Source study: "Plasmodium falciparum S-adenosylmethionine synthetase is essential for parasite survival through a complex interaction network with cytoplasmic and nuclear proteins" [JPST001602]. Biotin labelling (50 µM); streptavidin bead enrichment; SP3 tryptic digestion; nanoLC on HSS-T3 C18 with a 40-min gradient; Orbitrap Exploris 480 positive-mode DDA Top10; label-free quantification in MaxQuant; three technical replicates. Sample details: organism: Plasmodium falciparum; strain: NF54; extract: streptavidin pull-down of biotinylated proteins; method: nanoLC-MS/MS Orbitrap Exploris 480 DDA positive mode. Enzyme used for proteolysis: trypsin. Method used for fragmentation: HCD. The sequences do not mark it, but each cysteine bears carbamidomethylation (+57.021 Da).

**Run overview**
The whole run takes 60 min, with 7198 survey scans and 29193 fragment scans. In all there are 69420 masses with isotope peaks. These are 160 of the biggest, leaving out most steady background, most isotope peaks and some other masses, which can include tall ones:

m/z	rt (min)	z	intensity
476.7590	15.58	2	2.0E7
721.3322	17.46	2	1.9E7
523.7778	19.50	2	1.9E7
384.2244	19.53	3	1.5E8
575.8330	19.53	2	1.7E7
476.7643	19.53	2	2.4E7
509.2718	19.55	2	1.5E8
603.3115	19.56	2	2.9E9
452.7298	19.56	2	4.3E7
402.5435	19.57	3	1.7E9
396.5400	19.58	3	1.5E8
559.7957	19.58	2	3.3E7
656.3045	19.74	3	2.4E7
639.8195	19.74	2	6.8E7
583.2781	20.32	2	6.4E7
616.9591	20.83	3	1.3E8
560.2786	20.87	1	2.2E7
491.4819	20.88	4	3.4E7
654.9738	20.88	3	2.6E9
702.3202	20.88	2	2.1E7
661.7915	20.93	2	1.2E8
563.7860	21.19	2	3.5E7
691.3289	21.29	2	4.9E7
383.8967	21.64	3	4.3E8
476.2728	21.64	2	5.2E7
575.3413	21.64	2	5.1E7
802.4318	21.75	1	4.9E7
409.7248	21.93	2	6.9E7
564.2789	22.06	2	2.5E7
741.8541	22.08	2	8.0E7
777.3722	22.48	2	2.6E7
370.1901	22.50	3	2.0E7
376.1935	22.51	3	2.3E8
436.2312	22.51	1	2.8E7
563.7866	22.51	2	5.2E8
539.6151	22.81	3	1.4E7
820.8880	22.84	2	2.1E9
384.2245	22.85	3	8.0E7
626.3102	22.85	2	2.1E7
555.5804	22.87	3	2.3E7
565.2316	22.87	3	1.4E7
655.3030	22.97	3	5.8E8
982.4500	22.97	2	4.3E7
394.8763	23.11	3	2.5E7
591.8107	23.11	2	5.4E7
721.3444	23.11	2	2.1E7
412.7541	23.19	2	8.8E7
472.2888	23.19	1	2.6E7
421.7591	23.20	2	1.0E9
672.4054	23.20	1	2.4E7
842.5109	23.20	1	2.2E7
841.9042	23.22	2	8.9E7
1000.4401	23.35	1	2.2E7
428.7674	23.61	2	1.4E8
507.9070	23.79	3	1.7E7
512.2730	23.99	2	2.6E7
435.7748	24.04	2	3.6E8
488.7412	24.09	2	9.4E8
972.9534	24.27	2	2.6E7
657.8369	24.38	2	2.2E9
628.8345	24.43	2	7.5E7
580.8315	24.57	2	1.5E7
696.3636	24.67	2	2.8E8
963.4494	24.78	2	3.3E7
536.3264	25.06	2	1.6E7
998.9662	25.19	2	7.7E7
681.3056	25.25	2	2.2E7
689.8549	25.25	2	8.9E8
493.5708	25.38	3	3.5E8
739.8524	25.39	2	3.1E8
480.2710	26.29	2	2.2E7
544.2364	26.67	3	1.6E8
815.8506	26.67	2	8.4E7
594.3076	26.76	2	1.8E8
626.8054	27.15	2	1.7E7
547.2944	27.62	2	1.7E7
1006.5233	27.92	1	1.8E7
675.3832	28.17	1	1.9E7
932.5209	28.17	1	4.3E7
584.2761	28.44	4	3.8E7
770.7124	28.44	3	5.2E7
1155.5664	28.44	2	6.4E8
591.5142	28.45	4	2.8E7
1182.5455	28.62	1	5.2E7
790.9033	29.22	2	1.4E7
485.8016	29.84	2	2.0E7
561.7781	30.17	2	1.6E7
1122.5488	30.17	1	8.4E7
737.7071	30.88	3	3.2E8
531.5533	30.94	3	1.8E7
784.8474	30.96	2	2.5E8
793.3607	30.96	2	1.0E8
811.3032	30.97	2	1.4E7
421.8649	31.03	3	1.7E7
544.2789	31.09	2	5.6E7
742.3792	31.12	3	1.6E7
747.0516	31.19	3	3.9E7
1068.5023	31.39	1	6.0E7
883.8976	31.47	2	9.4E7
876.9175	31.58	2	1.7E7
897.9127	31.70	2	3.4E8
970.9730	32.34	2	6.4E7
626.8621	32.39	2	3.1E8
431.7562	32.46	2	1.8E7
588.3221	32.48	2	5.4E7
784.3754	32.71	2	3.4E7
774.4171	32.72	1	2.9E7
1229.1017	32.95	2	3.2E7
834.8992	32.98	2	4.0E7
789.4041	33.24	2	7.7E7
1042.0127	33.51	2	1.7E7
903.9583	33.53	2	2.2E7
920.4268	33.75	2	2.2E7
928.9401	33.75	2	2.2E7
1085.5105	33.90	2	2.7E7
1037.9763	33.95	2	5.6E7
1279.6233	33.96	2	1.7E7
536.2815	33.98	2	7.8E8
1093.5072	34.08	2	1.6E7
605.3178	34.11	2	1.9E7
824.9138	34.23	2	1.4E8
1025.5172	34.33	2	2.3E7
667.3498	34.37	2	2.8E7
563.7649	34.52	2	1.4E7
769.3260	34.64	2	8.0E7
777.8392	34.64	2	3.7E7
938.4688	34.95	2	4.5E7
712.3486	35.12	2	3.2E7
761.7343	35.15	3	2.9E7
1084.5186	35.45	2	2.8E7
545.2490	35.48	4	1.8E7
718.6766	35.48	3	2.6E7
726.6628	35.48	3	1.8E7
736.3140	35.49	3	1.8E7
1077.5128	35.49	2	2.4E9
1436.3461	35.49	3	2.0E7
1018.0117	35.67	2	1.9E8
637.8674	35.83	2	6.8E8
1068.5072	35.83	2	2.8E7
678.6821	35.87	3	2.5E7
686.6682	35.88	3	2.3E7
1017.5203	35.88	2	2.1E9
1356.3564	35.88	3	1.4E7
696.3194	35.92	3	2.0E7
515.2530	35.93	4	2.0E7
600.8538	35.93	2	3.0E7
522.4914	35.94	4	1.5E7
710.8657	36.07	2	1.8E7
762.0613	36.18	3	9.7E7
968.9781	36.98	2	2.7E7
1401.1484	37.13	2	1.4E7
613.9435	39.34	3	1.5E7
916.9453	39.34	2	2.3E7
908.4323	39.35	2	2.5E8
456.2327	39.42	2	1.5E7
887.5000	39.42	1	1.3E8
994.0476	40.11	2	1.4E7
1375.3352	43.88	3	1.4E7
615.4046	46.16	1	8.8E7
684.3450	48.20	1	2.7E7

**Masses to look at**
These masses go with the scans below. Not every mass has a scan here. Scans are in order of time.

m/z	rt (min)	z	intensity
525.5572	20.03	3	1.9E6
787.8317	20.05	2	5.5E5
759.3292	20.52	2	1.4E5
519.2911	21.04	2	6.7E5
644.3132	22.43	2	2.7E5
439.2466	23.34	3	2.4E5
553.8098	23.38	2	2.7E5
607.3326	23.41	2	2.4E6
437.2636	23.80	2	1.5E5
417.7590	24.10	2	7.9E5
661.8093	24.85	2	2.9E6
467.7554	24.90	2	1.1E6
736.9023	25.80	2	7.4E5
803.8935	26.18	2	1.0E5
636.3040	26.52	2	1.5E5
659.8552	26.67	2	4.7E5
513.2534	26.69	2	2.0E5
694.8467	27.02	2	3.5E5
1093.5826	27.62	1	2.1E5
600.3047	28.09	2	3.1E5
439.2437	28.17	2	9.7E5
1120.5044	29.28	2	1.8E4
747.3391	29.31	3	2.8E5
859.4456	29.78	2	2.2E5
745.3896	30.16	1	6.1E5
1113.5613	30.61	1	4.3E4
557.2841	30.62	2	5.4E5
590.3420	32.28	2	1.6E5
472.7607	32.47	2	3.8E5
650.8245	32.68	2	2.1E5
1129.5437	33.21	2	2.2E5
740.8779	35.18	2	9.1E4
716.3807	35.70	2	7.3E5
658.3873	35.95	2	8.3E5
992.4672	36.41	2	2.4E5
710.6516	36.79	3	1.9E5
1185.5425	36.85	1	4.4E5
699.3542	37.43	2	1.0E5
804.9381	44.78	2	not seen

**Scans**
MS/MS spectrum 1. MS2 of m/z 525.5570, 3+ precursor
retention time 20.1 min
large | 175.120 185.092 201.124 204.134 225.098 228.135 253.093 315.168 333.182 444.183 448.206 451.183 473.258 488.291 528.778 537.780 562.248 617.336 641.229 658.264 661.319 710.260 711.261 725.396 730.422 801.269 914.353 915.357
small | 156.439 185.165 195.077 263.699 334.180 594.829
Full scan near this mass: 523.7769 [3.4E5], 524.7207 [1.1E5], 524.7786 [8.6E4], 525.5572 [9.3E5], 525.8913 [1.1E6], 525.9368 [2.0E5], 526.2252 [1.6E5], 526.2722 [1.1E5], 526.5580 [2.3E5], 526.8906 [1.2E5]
Peak labels: y2 +GK = 204.134, y3 +E = 333.182, y4 +D = 448.206, y5 +N = 562.248, y6 +V = 661.319, b5 = 641.229, b6 +C = 801.269, b7 +L = 914.353, y3-H2O = 315.168, a2 = 201.124, internal DH-CO = 225.098, internal DH = 253.093, b7 M+1 = 915.357
Plausible peptides: {"DLDHCCLVNDEGK": 0.99}

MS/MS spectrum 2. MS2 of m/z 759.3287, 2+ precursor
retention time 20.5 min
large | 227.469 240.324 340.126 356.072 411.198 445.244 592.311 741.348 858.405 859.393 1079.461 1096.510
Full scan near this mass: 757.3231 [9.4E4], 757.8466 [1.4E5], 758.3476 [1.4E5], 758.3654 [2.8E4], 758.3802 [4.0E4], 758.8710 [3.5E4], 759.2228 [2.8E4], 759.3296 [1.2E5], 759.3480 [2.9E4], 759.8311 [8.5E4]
Peak labels: y4 = 445.244, y5 +F = 592.311, y9 = 1079.461, b3 +(pyro)-QNN = 340.126
Plausible peptides: {"(pyro)-QNNVDENEFPNSK": 0.90}

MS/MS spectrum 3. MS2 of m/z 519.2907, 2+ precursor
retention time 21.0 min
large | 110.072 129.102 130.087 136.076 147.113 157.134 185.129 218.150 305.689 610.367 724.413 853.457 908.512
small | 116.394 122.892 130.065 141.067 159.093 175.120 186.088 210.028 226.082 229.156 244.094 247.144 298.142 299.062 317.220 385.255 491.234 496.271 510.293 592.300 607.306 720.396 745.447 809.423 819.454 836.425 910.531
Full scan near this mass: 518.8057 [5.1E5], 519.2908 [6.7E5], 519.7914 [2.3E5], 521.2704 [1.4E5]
Peak labels: y2 +PL = 229.156, y3 +R = 385.255, y5 +PQ = 610.367, y5 2+ = 305.689, y6 +N = 724.413, y7 +E = 853.457, b2 +AL = 185.129, b7 = 809.423, y7-NH3 = 836.425, a2 = 157.134, prec-H2O 2+ = 510.293, internal EN-H2O = 226.082, internal EN = 244.094
Plausible peptides: {"ALENPQRPL": 0.99}

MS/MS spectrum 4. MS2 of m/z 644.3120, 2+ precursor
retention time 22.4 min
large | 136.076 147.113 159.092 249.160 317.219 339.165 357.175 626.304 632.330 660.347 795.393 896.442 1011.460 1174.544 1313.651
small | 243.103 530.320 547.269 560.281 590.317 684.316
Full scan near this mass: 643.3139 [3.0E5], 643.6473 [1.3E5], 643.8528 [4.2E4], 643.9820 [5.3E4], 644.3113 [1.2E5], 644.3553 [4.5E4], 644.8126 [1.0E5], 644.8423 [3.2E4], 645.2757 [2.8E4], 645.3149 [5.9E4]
Peak labels: y1 +K = 147.113, y3 +GL = 317.219, y6 +GEE = 632.330, y7 +Y = 795.393, y8 +T = 896.442, y9 +D = 1011.460, y10 +Y = 1174.544, a2 = 249.160, Imm-Y = 136.076
Plausible peptides: {"IYDTYGEEGLK": 0.99}

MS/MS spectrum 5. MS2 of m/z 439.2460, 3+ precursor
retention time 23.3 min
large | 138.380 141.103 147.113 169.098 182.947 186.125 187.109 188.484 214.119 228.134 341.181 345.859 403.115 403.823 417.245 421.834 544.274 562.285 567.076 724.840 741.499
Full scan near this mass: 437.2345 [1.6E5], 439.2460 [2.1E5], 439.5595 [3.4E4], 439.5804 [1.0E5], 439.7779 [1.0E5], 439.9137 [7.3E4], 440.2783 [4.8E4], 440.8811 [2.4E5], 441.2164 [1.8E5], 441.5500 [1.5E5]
Peak labels: nothing assigned
Plausible peptides: unassigned

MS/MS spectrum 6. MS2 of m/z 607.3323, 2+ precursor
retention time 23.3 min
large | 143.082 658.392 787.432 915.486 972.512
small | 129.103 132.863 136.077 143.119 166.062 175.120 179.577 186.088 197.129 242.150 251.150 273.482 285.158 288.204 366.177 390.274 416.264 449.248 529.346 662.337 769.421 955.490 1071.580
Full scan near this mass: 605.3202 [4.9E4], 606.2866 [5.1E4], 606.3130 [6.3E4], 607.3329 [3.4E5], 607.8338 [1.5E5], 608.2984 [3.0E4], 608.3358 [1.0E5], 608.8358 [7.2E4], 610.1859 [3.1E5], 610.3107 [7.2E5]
Peak labels: y1 +R = 175.120, y2 +L = 288.204, y3 +Q = 416.264, y4 +I = 529.346, y5 +E = 658.392, y6 +E = 787.432, y7 +Q = 915.486, y8 +G = 972.512, y9 +V = 1071.580, b2 +AA = 143.082, b3 +V = 242.150, y6-H2O = 769.421, y7-H2O 2+ = 449.248, y8-NH3 = 955.490, internal GQ = 186.088, internal VGQ = 285.158
Plausible peptides: {"AAVGQEEIQLR": 0.99}

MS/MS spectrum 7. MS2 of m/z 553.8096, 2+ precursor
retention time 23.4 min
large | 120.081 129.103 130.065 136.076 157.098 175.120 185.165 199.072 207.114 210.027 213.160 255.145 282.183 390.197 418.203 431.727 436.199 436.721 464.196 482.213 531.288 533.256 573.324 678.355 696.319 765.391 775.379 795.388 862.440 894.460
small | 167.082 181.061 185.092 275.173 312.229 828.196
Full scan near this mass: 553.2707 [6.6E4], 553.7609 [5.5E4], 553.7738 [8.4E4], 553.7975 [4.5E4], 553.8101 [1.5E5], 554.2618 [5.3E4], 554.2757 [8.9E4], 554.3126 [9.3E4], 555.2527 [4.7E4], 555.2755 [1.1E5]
Peak labels: y2 +QK = 275.173, y4 +EE = 533.256, y5 +Y = 696.319, y6 +V = 795.388, y7 +V = 894.460, b2 +VL = 213.160, b3 +V = 312.229, y1-H2O = 129.103, a2 = 185.165, Imm-Y = 136.076
Plausible peptides: {"VLVVYEEQK": 0.99}

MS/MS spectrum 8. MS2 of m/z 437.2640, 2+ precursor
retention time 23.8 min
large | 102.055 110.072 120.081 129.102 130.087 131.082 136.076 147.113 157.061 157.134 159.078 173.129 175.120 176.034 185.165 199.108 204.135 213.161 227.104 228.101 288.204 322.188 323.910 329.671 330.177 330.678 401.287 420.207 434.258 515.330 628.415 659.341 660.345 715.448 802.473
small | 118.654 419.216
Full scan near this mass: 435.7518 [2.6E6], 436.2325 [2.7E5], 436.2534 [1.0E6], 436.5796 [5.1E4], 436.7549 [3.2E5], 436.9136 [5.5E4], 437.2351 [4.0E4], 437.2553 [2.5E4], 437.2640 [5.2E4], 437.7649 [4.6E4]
Peak labels: y1 +R = 175.120, y2 +I = 288.204, y3 +I = 401.287, y4 +N = 515.330, y5 +I = 628.415, y6 +S = 715.448, y7 +S = 802.473, b2 +AS = 159.078, b3-H2O = 228.101, a2 = 131.082
Plausible peptides: {"ASSINIIR": 0.99}

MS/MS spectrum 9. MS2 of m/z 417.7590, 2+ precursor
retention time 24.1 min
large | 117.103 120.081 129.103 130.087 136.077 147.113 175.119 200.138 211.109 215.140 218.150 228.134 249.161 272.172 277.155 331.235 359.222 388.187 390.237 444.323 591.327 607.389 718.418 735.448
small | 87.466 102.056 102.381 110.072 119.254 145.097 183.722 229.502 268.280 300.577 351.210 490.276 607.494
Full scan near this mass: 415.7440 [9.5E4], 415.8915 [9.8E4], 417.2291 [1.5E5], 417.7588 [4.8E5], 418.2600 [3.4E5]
Peak labels: y1 +K = 147.113, y2 +A = 218.150, y3 +L = 331.235, y4 +L = 444.323, y5 +Y = 607.389, y6 +Q = 735.448, b2 +VQ = 228.134, y1-H2O = 129.103, y1-NH3 = 130.087, y6-NH3 = 718.418, b2-NH3 = 211.109, a2 = 200.138, internal YL-CO = 249.161, internal YL = 277.155, Imm-Y = 136.077
Plausible peptides: {"VQYLLAK": 0.99}

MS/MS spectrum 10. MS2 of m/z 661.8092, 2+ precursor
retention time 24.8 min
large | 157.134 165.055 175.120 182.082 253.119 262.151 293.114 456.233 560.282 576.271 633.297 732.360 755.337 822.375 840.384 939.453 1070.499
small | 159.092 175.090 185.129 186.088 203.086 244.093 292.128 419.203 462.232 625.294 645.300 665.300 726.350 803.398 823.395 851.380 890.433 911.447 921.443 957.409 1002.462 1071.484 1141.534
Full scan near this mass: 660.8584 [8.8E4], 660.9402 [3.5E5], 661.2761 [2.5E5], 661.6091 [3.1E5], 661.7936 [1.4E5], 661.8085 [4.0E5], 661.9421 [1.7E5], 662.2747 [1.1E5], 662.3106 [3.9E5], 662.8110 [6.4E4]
Peak labels: y1 +Y = 182.082, y2 +A = 253.119, b2 +AL = 185.129, b6 = 625.294, b7 +T = 726.350, b8 +N = 840.384, b9 +V = 939.453, b10 +M = 1070.499, b11 +A = 1141.534, b8-H2O = 822.375, b9-H2O = 921.443, a2 = 157.134, internal MA-CO = 175.090, internal MA = 203.086
Plausible peptides: {"ALDTSHTNVMAY": 0.99}

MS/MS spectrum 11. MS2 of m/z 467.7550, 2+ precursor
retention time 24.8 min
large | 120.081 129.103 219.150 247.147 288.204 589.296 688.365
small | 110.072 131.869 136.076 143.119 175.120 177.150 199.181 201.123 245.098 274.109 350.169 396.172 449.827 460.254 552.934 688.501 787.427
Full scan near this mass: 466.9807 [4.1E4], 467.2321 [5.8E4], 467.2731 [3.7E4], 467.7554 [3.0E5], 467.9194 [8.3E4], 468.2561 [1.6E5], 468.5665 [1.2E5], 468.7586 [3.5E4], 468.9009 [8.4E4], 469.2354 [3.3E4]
Peak labels: nothing assigned
Plausible peptides: no peptide assigned

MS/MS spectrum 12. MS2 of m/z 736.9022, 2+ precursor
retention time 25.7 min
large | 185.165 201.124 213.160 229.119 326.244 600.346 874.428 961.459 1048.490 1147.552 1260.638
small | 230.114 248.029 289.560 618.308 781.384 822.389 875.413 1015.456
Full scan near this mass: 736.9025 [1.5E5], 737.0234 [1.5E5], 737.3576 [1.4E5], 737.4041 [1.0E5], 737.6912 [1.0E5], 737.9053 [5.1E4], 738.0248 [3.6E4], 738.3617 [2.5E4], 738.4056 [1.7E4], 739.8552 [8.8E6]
Peak labels: y5 = 600.346, y7 +NC = 874.428, y8 +S = 961.459, y9 +S = 1048.490, y10 +V = 1147.552, y11 +I = 1260.638, b2 +LV = 213.160, b3 +I = 326.244, a2 = 185.165, internal SI = 201.124
Plausible peptides: {"LVIVSSNCPSIQR": 0.99}

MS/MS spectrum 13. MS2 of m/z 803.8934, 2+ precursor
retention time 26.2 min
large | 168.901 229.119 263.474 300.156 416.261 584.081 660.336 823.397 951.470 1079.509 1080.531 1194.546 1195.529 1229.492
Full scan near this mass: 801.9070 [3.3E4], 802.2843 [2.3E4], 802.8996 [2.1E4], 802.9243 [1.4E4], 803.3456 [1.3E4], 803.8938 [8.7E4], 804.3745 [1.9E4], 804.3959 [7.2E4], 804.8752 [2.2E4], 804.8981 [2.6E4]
Peak labels: y3 +QLR = 416.261, y5 +ED = 660.336, y6 +Y = 823.397, y7 +Q = 951.470, y8 +Q = 1079.509, y9 +D = 1194.546, b2 +ID = 229.119, b3 +A = 300.156
Plausible peptides: {"IDALDQQYEDQLR": 0.99}

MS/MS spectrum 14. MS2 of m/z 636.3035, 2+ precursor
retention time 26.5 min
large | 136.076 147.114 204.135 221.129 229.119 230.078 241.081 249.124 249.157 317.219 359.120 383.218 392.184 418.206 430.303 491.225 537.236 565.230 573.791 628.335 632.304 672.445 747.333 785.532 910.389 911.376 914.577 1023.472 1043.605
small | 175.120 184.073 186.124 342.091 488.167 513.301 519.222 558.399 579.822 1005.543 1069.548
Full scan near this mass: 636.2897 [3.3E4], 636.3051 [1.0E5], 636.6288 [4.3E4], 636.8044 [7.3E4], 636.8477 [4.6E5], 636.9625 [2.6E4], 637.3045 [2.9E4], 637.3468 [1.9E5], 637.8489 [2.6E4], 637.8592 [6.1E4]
Peak labels: y1 +R = 175.120, y4 +GGE = 418.206, y6 +VD = 632.304, y7 +D = 747.333, y8 +Y = 910.389, y9 +I = 1023.472, b2 +TF = 249.124, a2 = 221.129, internal DGG = 230.078, internal DGGE = 359.120, internal IYD = 392.184, Imm-Y = 136.076
Plausible peptides: {"TFIYDVDGGER": 0.99}

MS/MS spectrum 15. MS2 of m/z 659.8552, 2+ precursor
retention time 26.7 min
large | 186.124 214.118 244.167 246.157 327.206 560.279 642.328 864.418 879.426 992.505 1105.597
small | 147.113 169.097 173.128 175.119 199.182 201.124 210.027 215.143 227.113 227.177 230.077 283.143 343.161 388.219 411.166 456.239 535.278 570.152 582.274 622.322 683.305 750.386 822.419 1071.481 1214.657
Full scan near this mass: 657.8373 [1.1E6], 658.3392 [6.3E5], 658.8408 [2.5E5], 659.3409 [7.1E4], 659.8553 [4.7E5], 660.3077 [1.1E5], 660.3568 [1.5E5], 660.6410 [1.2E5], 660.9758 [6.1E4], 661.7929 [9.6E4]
Peak labels: y1 +K = 147.113, y2 +P = 244.167, y4 +GS = 388.219, y5 +F = 535.278, y6 +S = 622.322, y7 +Q = 750.386, y8 +E = 879.426, y9 +I = 992.505, y10 +I = 1105.597, b2 +NV = 214.118, b3 +I = 327.206, a2 = 186.124, internal II-CO = 199.182, internal II = 227.177
Plausible peptides: {"NVIIEQSFGSPK": 0.99}

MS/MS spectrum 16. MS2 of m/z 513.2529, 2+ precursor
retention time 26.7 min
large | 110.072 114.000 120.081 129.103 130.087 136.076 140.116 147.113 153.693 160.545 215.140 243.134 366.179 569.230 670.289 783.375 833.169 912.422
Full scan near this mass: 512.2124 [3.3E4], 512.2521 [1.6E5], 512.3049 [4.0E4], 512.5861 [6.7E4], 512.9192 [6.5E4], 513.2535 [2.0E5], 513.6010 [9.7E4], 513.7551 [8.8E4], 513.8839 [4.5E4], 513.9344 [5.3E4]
Peak labels: y1 +K = 147.113, y5 = 670.289, y6 +L = 783.375, y7 +E = 912.422, b2 +IE = 243.134, y1-H2O = 129.103, y1-NH3 = 130.087, a2 = 215.140, Imm-F = 120.081
Plausible peptides: {"IELTCFDK": 0.99}

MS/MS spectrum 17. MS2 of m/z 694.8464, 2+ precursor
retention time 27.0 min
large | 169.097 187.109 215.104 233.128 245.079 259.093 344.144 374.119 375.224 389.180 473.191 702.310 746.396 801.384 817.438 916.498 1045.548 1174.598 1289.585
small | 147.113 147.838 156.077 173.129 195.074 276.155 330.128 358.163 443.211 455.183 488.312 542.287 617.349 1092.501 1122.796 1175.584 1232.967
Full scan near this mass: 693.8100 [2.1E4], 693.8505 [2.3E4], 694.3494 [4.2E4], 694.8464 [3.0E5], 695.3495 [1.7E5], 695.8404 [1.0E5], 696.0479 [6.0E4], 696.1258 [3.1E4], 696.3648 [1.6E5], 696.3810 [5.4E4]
Peak labels: y1 +K = 147.113, y2 +E = 276.155, y3 +V = 375.224, y4 +L = 488.312, y5 +E = 617.349, y6 +E = 746.396, y7 +A = 817.438, y8 +V = 916.498, y9 +E = 1045.548, y10 +E = 1174.598, y11 +D = 1289.585, b2 +VD = 215.104, b3 +E = 344.144, b4 +E = 473.191, b4-H2O = 455.183, a2 = 187.109, internal DE = 245.079, internal EE = 259.093, internal AEE = 330.128, internal EEV = 358.163, internal DEE = 374.119
Plausible peptides: {"VDEEVAEELVEK": 0.99}

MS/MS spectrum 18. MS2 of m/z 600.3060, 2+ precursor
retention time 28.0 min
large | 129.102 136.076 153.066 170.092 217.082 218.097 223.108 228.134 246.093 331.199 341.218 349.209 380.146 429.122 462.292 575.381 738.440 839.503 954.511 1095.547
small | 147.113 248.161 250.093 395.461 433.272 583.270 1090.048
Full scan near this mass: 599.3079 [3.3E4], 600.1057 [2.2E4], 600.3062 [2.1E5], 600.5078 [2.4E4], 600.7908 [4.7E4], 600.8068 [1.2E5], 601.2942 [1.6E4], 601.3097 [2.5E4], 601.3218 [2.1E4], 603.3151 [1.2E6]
Peak labels: y1 +K = 147.113, y2 +T = 248.161, y3 +T = 349.209, y4 +L = 462.292, y5 +L = 575.381, y6 +Y = 738.440, y7 +T = 839.503, y8 +D = 954.511, b2 +NM = 246.093, y1-H2O = 129.102, y3-H2O = 331.199, a2 = 218.097, internal DT = 217.082, internal DTY = 380.146, Imm-Y = 136.076
Plausible peptides: {"NMDTYLLTTK": 0.99}

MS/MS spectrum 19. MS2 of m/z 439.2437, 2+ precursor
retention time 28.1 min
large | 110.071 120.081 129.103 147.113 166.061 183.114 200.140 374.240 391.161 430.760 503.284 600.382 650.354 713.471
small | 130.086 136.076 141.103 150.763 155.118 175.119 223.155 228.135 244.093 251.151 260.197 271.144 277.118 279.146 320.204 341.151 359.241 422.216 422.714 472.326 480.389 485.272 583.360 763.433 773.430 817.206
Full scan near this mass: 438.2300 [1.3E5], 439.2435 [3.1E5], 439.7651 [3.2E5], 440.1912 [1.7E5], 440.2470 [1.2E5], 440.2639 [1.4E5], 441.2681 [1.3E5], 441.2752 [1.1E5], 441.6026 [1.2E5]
Peak labels: y1 +K = 147.113, y2 +L = 260.197, y3 +N = 374.240, y4 +E = 503.284, y5 +F = 650.354, y6 +L = 763.433, b2 +NL = 228.135, y1-H2O = 129.103, y1-NH3 = 130.086, y4-H2O = 485.272, a2 = 200.140, internal EN = 244.093, internal FE = 277.118, internal FEN = 391.161, Imm-F = 120.081
Plausible peptides: {"NLFENLK": 0.95}

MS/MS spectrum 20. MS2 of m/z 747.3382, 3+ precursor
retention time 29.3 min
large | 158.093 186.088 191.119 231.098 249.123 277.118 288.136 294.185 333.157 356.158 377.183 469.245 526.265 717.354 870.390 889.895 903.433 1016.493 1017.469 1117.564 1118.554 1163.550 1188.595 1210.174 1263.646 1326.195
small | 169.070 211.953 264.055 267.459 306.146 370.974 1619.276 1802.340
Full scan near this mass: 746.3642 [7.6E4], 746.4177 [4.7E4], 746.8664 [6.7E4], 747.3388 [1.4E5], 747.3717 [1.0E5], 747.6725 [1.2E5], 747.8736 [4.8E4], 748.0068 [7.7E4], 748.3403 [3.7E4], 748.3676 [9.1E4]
Peak labels: y2 +FK = 294.185, y8 = 1016.493, y9 +F = 1163.550, y12 2+ +GNV = 717.354, y15 2+ +TED = 889.895, b2 +NA = 186.088, b3 +F = 333.157, a2 = 158.093, internal ET = 231.098, internal FE-CO = 249.123, internal FE = 277.118
Plausible peptides: {"NAFETEDGNVFEQNHDVFK": 0.90}

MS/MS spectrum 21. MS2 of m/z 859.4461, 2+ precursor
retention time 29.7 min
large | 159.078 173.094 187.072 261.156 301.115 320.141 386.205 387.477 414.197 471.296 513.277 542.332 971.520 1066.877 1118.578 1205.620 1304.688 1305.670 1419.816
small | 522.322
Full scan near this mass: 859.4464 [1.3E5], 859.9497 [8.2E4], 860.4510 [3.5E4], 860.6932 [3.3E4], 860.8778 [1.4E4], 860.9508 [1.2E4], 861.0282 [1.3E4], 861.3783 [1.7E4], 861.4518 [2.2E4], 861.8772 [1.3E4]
Peak labels: y2 +NK = 261.156, y4 +PI = 471.296, y5 +A = 542.332, y9 = 971.520, y10 +F = 1118.578, y11 +S = 1205.620, y12 +V = 1304.688, b2 +GE = 187.072, b3 +N = 301.115, b4 +I = 414.197, a2 = 159.078, a4 = 386.205, internal TA = 173.094
Plausible peptides: {"GENIVSFTAEQAPINK": 0.99}

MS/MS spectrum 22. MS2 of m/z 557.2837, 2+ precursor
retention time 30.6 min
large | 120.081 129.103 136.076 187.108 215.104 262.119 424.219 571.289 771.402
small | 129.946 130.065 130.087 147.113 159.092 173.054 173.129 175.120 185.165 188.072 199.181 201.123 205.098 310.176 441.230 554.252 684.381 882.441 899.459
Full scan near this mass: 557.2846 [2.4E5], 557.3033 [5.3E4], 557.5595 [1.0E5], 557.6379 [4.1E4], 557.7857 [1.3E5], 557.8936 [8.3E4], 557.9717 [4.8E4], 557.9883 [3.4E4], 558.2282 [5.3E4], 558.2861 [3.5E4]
Peak labels: y1 +K = 147.113, y2 +Y = 310.176, y3 +N = 424.219, y4 +F = 571.289, y5 +L = 684.381, y6 +S = 771.402, y7 +Q = 899.459, b2 +DV = 215.104, y1-H2O = 129.103, y1-NH3 = 130.087, y7-NH3 = 882.441, y7-H2O 2+ = 441.230, a2 = 187.108, internal SL-CO = 173.129, internal SL = 201.123, internal FN = 262.119, Imm-F = 120.081, Imm-Y = 136.076
Plausible peptides: {"DVQSLFNYK": 0.99}

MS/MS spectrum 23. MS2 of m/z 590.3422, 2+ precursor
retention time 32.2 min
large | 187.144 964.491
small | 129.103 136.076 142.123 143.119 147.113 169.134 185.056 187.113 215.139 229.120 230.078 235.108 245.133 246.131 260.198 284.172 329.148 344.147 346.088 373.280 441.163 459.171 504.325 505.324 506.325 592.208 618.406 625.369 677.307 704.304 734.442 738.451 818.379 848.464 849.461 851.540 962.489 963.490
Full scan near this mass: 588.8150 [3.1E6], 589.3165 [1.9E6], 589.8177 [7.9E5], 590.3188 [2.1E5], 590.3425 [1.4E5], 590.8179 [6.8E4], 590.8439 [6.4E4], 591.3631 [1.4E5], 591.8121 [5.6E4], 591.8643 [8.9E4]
Peak labels: y1 +K = 147.113, y2 +H = 284.172, y5 +DII = 625.369, y6 +L = 738.451, y7 +I = 851.540, b2 +ND = 230.078, b3 +V = 329.148, y1-H2O = 129.103
Plausible peptides: {"NDVILDIIHK": 0.99}

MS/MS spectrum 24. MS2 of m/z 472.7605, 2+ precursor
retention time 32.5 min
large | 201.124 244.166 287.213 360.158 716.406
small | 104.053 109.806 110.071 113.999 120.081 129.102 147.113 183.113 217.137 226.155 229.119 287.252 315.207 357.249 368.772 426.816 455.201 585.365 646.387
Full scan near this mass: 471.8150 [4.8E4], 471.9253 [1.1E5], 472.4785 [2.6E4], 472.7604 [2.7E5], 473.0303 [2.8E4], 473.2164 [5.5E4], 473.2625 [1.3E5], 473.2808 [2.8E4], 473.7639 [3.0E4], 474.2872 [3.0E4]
Peak labels: y1 +K = 147.113, y2 +P = 244.166, y3 +I = 357.249, y5 +LD = 585.365, y6 +M = 716.406, b2 +DI = 229.119, b3 +M = 360.158, y1-H2O = 129.102, y2-H2O = 226.155, a2 = 201.124, Imm-M = 104.053
Plausible peptides: {"DIMLDIPK": 0.99}

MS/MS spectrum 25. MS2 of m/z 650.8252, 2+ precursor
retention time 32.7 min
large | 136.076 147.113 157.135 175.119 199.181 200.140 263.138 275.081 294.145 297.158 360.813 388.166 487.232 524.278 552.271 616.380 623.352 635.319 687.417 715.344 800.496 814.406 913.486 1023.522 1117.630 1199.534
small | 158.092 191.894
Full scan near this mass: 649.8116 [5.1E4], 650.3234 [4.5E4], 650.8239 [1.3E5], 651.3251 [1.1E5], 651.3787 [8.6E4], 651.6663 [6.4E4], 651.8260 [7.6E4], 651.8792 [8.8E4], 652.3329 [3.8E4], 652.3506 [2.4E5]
Peak labels: y2 +PF = 263.138, y6 = 715.344, y8 +VV = 913.486, b2 +NC = 275.081, b3 +I = 388.166, b4 +V = 487.232, b7 +VID = 814.406
Plausible peptides: {"NCIVVIDSHPF": 0.99}

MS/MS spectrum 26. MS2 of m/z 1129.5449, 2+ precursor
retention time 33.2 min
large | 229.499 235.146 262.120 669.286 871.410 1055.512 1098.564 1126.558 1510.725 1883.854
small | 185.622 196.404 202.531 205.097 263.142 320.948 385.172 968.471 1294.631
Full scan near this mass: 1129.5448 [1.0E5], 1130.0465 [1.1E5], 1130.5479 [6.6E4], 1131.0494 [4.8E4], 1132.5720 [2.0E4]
Peak labels: y1 +W = 205.097, y2 +G = 262.120, b2 +YV = 263.142, b8 = 968.471, b9 +S = 1055.512, b10 +A = 1126.558, b12 +PA = 1294.631, b14 +TD = 1510.725, b19 = 1883.854, a2 = 235.146, a10 = 1098.564, internal PATD = 385.172
Plausible peptides: {"YVLTGRYDSAPATDGSGTALGW": 0.90}

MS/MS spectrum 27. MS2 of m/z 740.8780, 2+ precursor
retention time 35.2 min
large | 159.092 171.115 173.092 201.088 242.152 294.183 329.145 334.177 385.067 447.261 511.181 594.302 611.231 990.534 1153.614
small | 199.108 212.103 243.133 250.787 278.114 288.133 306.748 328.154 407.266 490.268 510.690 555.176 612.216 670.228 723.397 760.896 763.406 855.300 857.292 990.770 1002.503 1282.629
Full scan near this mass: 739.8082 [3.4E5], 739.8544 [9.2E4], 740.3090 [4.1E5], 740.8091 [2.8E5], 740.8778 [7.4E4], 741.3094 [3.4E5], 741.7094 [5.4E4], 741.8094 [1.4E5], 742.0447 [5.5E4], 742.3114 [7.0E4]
Peak labels: y6 = 763.406, y8 +NL = 990.534, y9 +Y = 1153.614, y10 +E = 1282.629, b2 +TP = 199.108, b3 +E = 328.154, a2 = 171.115
Plausible peptides: {"TPEYNLFQEALR": 0.90}

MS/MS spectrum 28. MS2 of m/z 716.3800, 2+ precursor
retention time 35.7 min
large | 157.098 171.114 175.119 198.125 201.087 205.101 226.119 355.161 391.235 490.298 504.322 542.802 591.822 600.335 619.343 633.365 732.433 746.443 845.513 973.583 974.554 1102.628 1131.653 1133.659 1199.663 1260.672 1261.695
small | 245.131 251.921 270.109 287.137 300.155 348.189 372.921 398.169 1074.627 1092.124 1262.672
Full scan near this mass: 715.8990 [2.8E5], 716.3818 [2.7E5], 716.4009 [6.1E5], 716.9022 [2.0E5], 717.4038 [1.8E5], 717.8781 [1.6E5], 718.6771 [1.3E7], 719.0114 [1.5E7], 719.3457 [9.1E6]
Peak labels: y1 +R = 175.119, y4 +LTT = 490.298, y5 +E = 619.343, y6 +L = 732.433, y7 +I = 845.513, y8 +E = 974.554, y9 +Q = 1102.628, y10 +P = 1199.663, y10 2+ = 600.335, y9-H2O 2+ = 542.802, y10-NH3 2+ = 591.822, a2 = 205.101, internal PQ-CO = 198.125, internal PQ = 226.119, internal PQE = 355.161
Plausible peptides: {"TMPQEILELTTR": 0.99}

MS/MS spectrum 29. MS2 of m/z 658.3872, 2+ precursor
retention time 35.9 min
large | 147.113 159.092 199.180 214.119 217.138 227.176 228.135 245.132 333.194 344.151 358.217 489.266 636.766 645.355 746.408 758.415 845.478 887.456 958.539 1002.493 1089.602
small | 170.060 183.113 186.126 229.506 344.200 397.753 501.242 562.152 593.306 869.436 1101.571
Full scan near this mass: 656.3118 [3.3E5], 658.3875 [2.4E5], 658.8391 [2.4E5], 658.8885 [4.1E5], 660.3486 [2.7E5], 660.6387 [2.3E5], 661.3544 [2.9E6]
Peak labels: y1 +K = 147.113, y4 +DNI = 489.266, y6 +GV = 645.355, y7 +T = 746.408, y8 +V = 845.478, y10 +ML = 1089.602, b2 +LI = 227.176, b3 +M = 358.217, a2 = 199.180, internal IM-CO = 217.138, internal NI = 228.135, internal IM = 245.132, internal MLV = 344.200
Plausible peptides: {"LIMLVTGVDNIK": 0.99}

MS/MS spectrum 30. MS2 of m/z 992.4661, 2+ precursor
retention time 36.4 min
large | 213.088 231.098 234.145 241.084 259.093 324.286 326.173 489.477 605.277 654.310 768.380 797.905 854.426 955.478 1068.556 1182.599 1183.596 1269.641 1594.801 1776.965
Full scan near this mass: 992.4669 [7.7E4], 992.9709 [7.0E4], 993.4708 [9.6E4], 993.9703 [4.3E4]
Peak labels: y2 +SK = 234.145, y5 +YQE = 654.310, y7 +SL = 854.426, y8 +T = 955.478, y9 +L = 1068.556, y10 +N = 1182.599, y11 +S = 1269.641, y14 +PDL = 1594.801, y14 2+ = 797.905, b2 +EE = 259.093, b2-H2O = 241.084, a2 = 231.098, internal PD = 213.088, internal PDL = 326.173, y10 M+1 = 1183.596
Plausible peptides: {"EEMPDLSNLTSLYQESK": 0.99}

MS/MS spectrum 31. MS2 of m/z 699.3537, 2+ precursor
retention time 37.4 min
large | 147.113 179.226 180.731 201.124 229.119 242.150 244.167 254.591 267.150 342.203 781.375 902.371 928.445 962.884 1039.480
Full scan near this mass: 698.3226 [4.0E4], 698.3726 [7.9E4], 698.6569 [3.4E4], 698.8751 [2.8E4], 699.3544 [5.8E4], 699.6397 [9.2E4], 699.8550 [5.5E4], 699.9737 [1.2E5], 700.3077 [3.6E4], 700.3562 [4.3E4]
Peak labels: y1 +K = 147.113, y6 = 781.375, y7 +F = 928.445, b2 +DL = 229.119, b3 +L = 342.203, y8-NH3 = 1039.480, a2 = 201.124, internal LQ = 242.150
Plausible peptides: {"DLLQFYDNLEK": 0.99}

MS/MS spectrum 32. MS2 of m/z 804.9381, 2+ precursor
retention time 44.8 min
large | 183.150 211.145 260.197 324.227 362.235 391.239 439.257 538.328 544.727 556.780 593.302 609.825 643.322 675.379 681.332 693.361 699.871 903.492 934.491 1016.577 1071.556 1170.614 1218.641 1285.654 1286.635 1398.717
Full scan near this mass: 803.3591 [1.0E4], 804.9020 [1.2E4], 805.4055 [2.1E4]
Peak labels: y2 +IK = 260.197, y3 +M = 391.239, y5 +SD = 593.302, y8 +DLI = 934.491, y9 +H = 1071.556, y10 +V = 1170.614, y11 +D = 1285.654, y11 2+ = 643.322, y12 +I = 1398.717, y12 2+ = 699.871, b2 +PL = 211.145, b3 +I = 324.227, b4 +D = 439.257, b5 +V = 538.328, b6 +H = 675.379, b8 +DL = 903.492, b9 +I = 1016.577, b11 +SD = 1218.641, b11 2+ = 609.825, a2 = 183.150
Plausible peptides: {"PLIDVHDLISDMIK": 0.99}

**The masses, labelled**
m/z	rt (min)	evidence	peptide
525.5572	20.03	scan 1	DLDHCCLVNDEGK
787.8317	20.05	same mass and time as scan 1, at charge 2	DLDHCCLVNDEGK
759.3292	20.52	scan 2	(pyro)-QNNVDENEFPNSK
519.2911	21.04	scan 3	ALENPQRPL
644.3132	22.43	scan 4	IYDTYGEEGLK
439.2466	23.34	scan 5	unassigned
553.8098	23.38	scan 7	VLVVYEEQK
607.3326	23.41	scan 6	AAVGQEEIQLR
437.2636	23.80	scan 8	ASSINIIR
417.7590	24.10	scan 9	VQYLLAK
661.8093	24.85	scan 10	ALDTSHTNVMAY
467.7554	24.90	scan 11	unassigned
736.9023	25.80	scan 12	LVIVSSNCPSIQR
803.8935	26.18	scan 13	IDALDQQYEDQLR
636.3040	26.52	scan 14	TFIYDVDGGER
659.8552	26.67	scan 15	NVIIEQSFGSPK
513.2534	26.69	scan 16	IELTCFDK
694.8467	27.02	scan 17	VDEEVAEELVEK
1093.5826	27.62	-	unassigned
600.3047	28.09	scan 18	NMDTYLLTTK
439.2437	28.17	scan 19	NLFENLK
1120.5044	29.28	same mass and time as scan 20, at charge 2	NAFETEDGNVFEQNHDVFK
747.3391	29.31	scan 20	NAFETEDGNVFEQNHDVFK
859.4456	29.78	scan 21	GENIVSFTAEQAPINK
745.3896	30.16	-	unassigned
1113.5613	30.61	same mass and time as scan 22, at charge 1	DVQSLFNYK
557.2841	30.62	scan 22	DVQSLFNYK
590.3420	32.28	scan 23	NDVILDIIHK
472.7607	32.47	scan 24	DIMLDIPK
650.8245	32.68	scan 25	NCIVVIDSHPF
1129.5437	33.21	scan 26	YVLTGRYDSAPATDGSGTALGW
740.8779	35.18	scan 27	TPEYNLFQEALR
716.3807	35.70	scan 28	TMPQEILELTTR
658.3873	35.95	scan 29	LIMLVTGVDNIK
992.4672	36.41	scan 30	EEMPDLSNLTSLYQESK
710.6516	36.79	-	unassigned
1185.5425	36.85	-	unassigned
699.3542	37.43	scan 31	DLLQFYDNLEK
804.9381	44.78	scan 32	PLIDVHDLISDMIK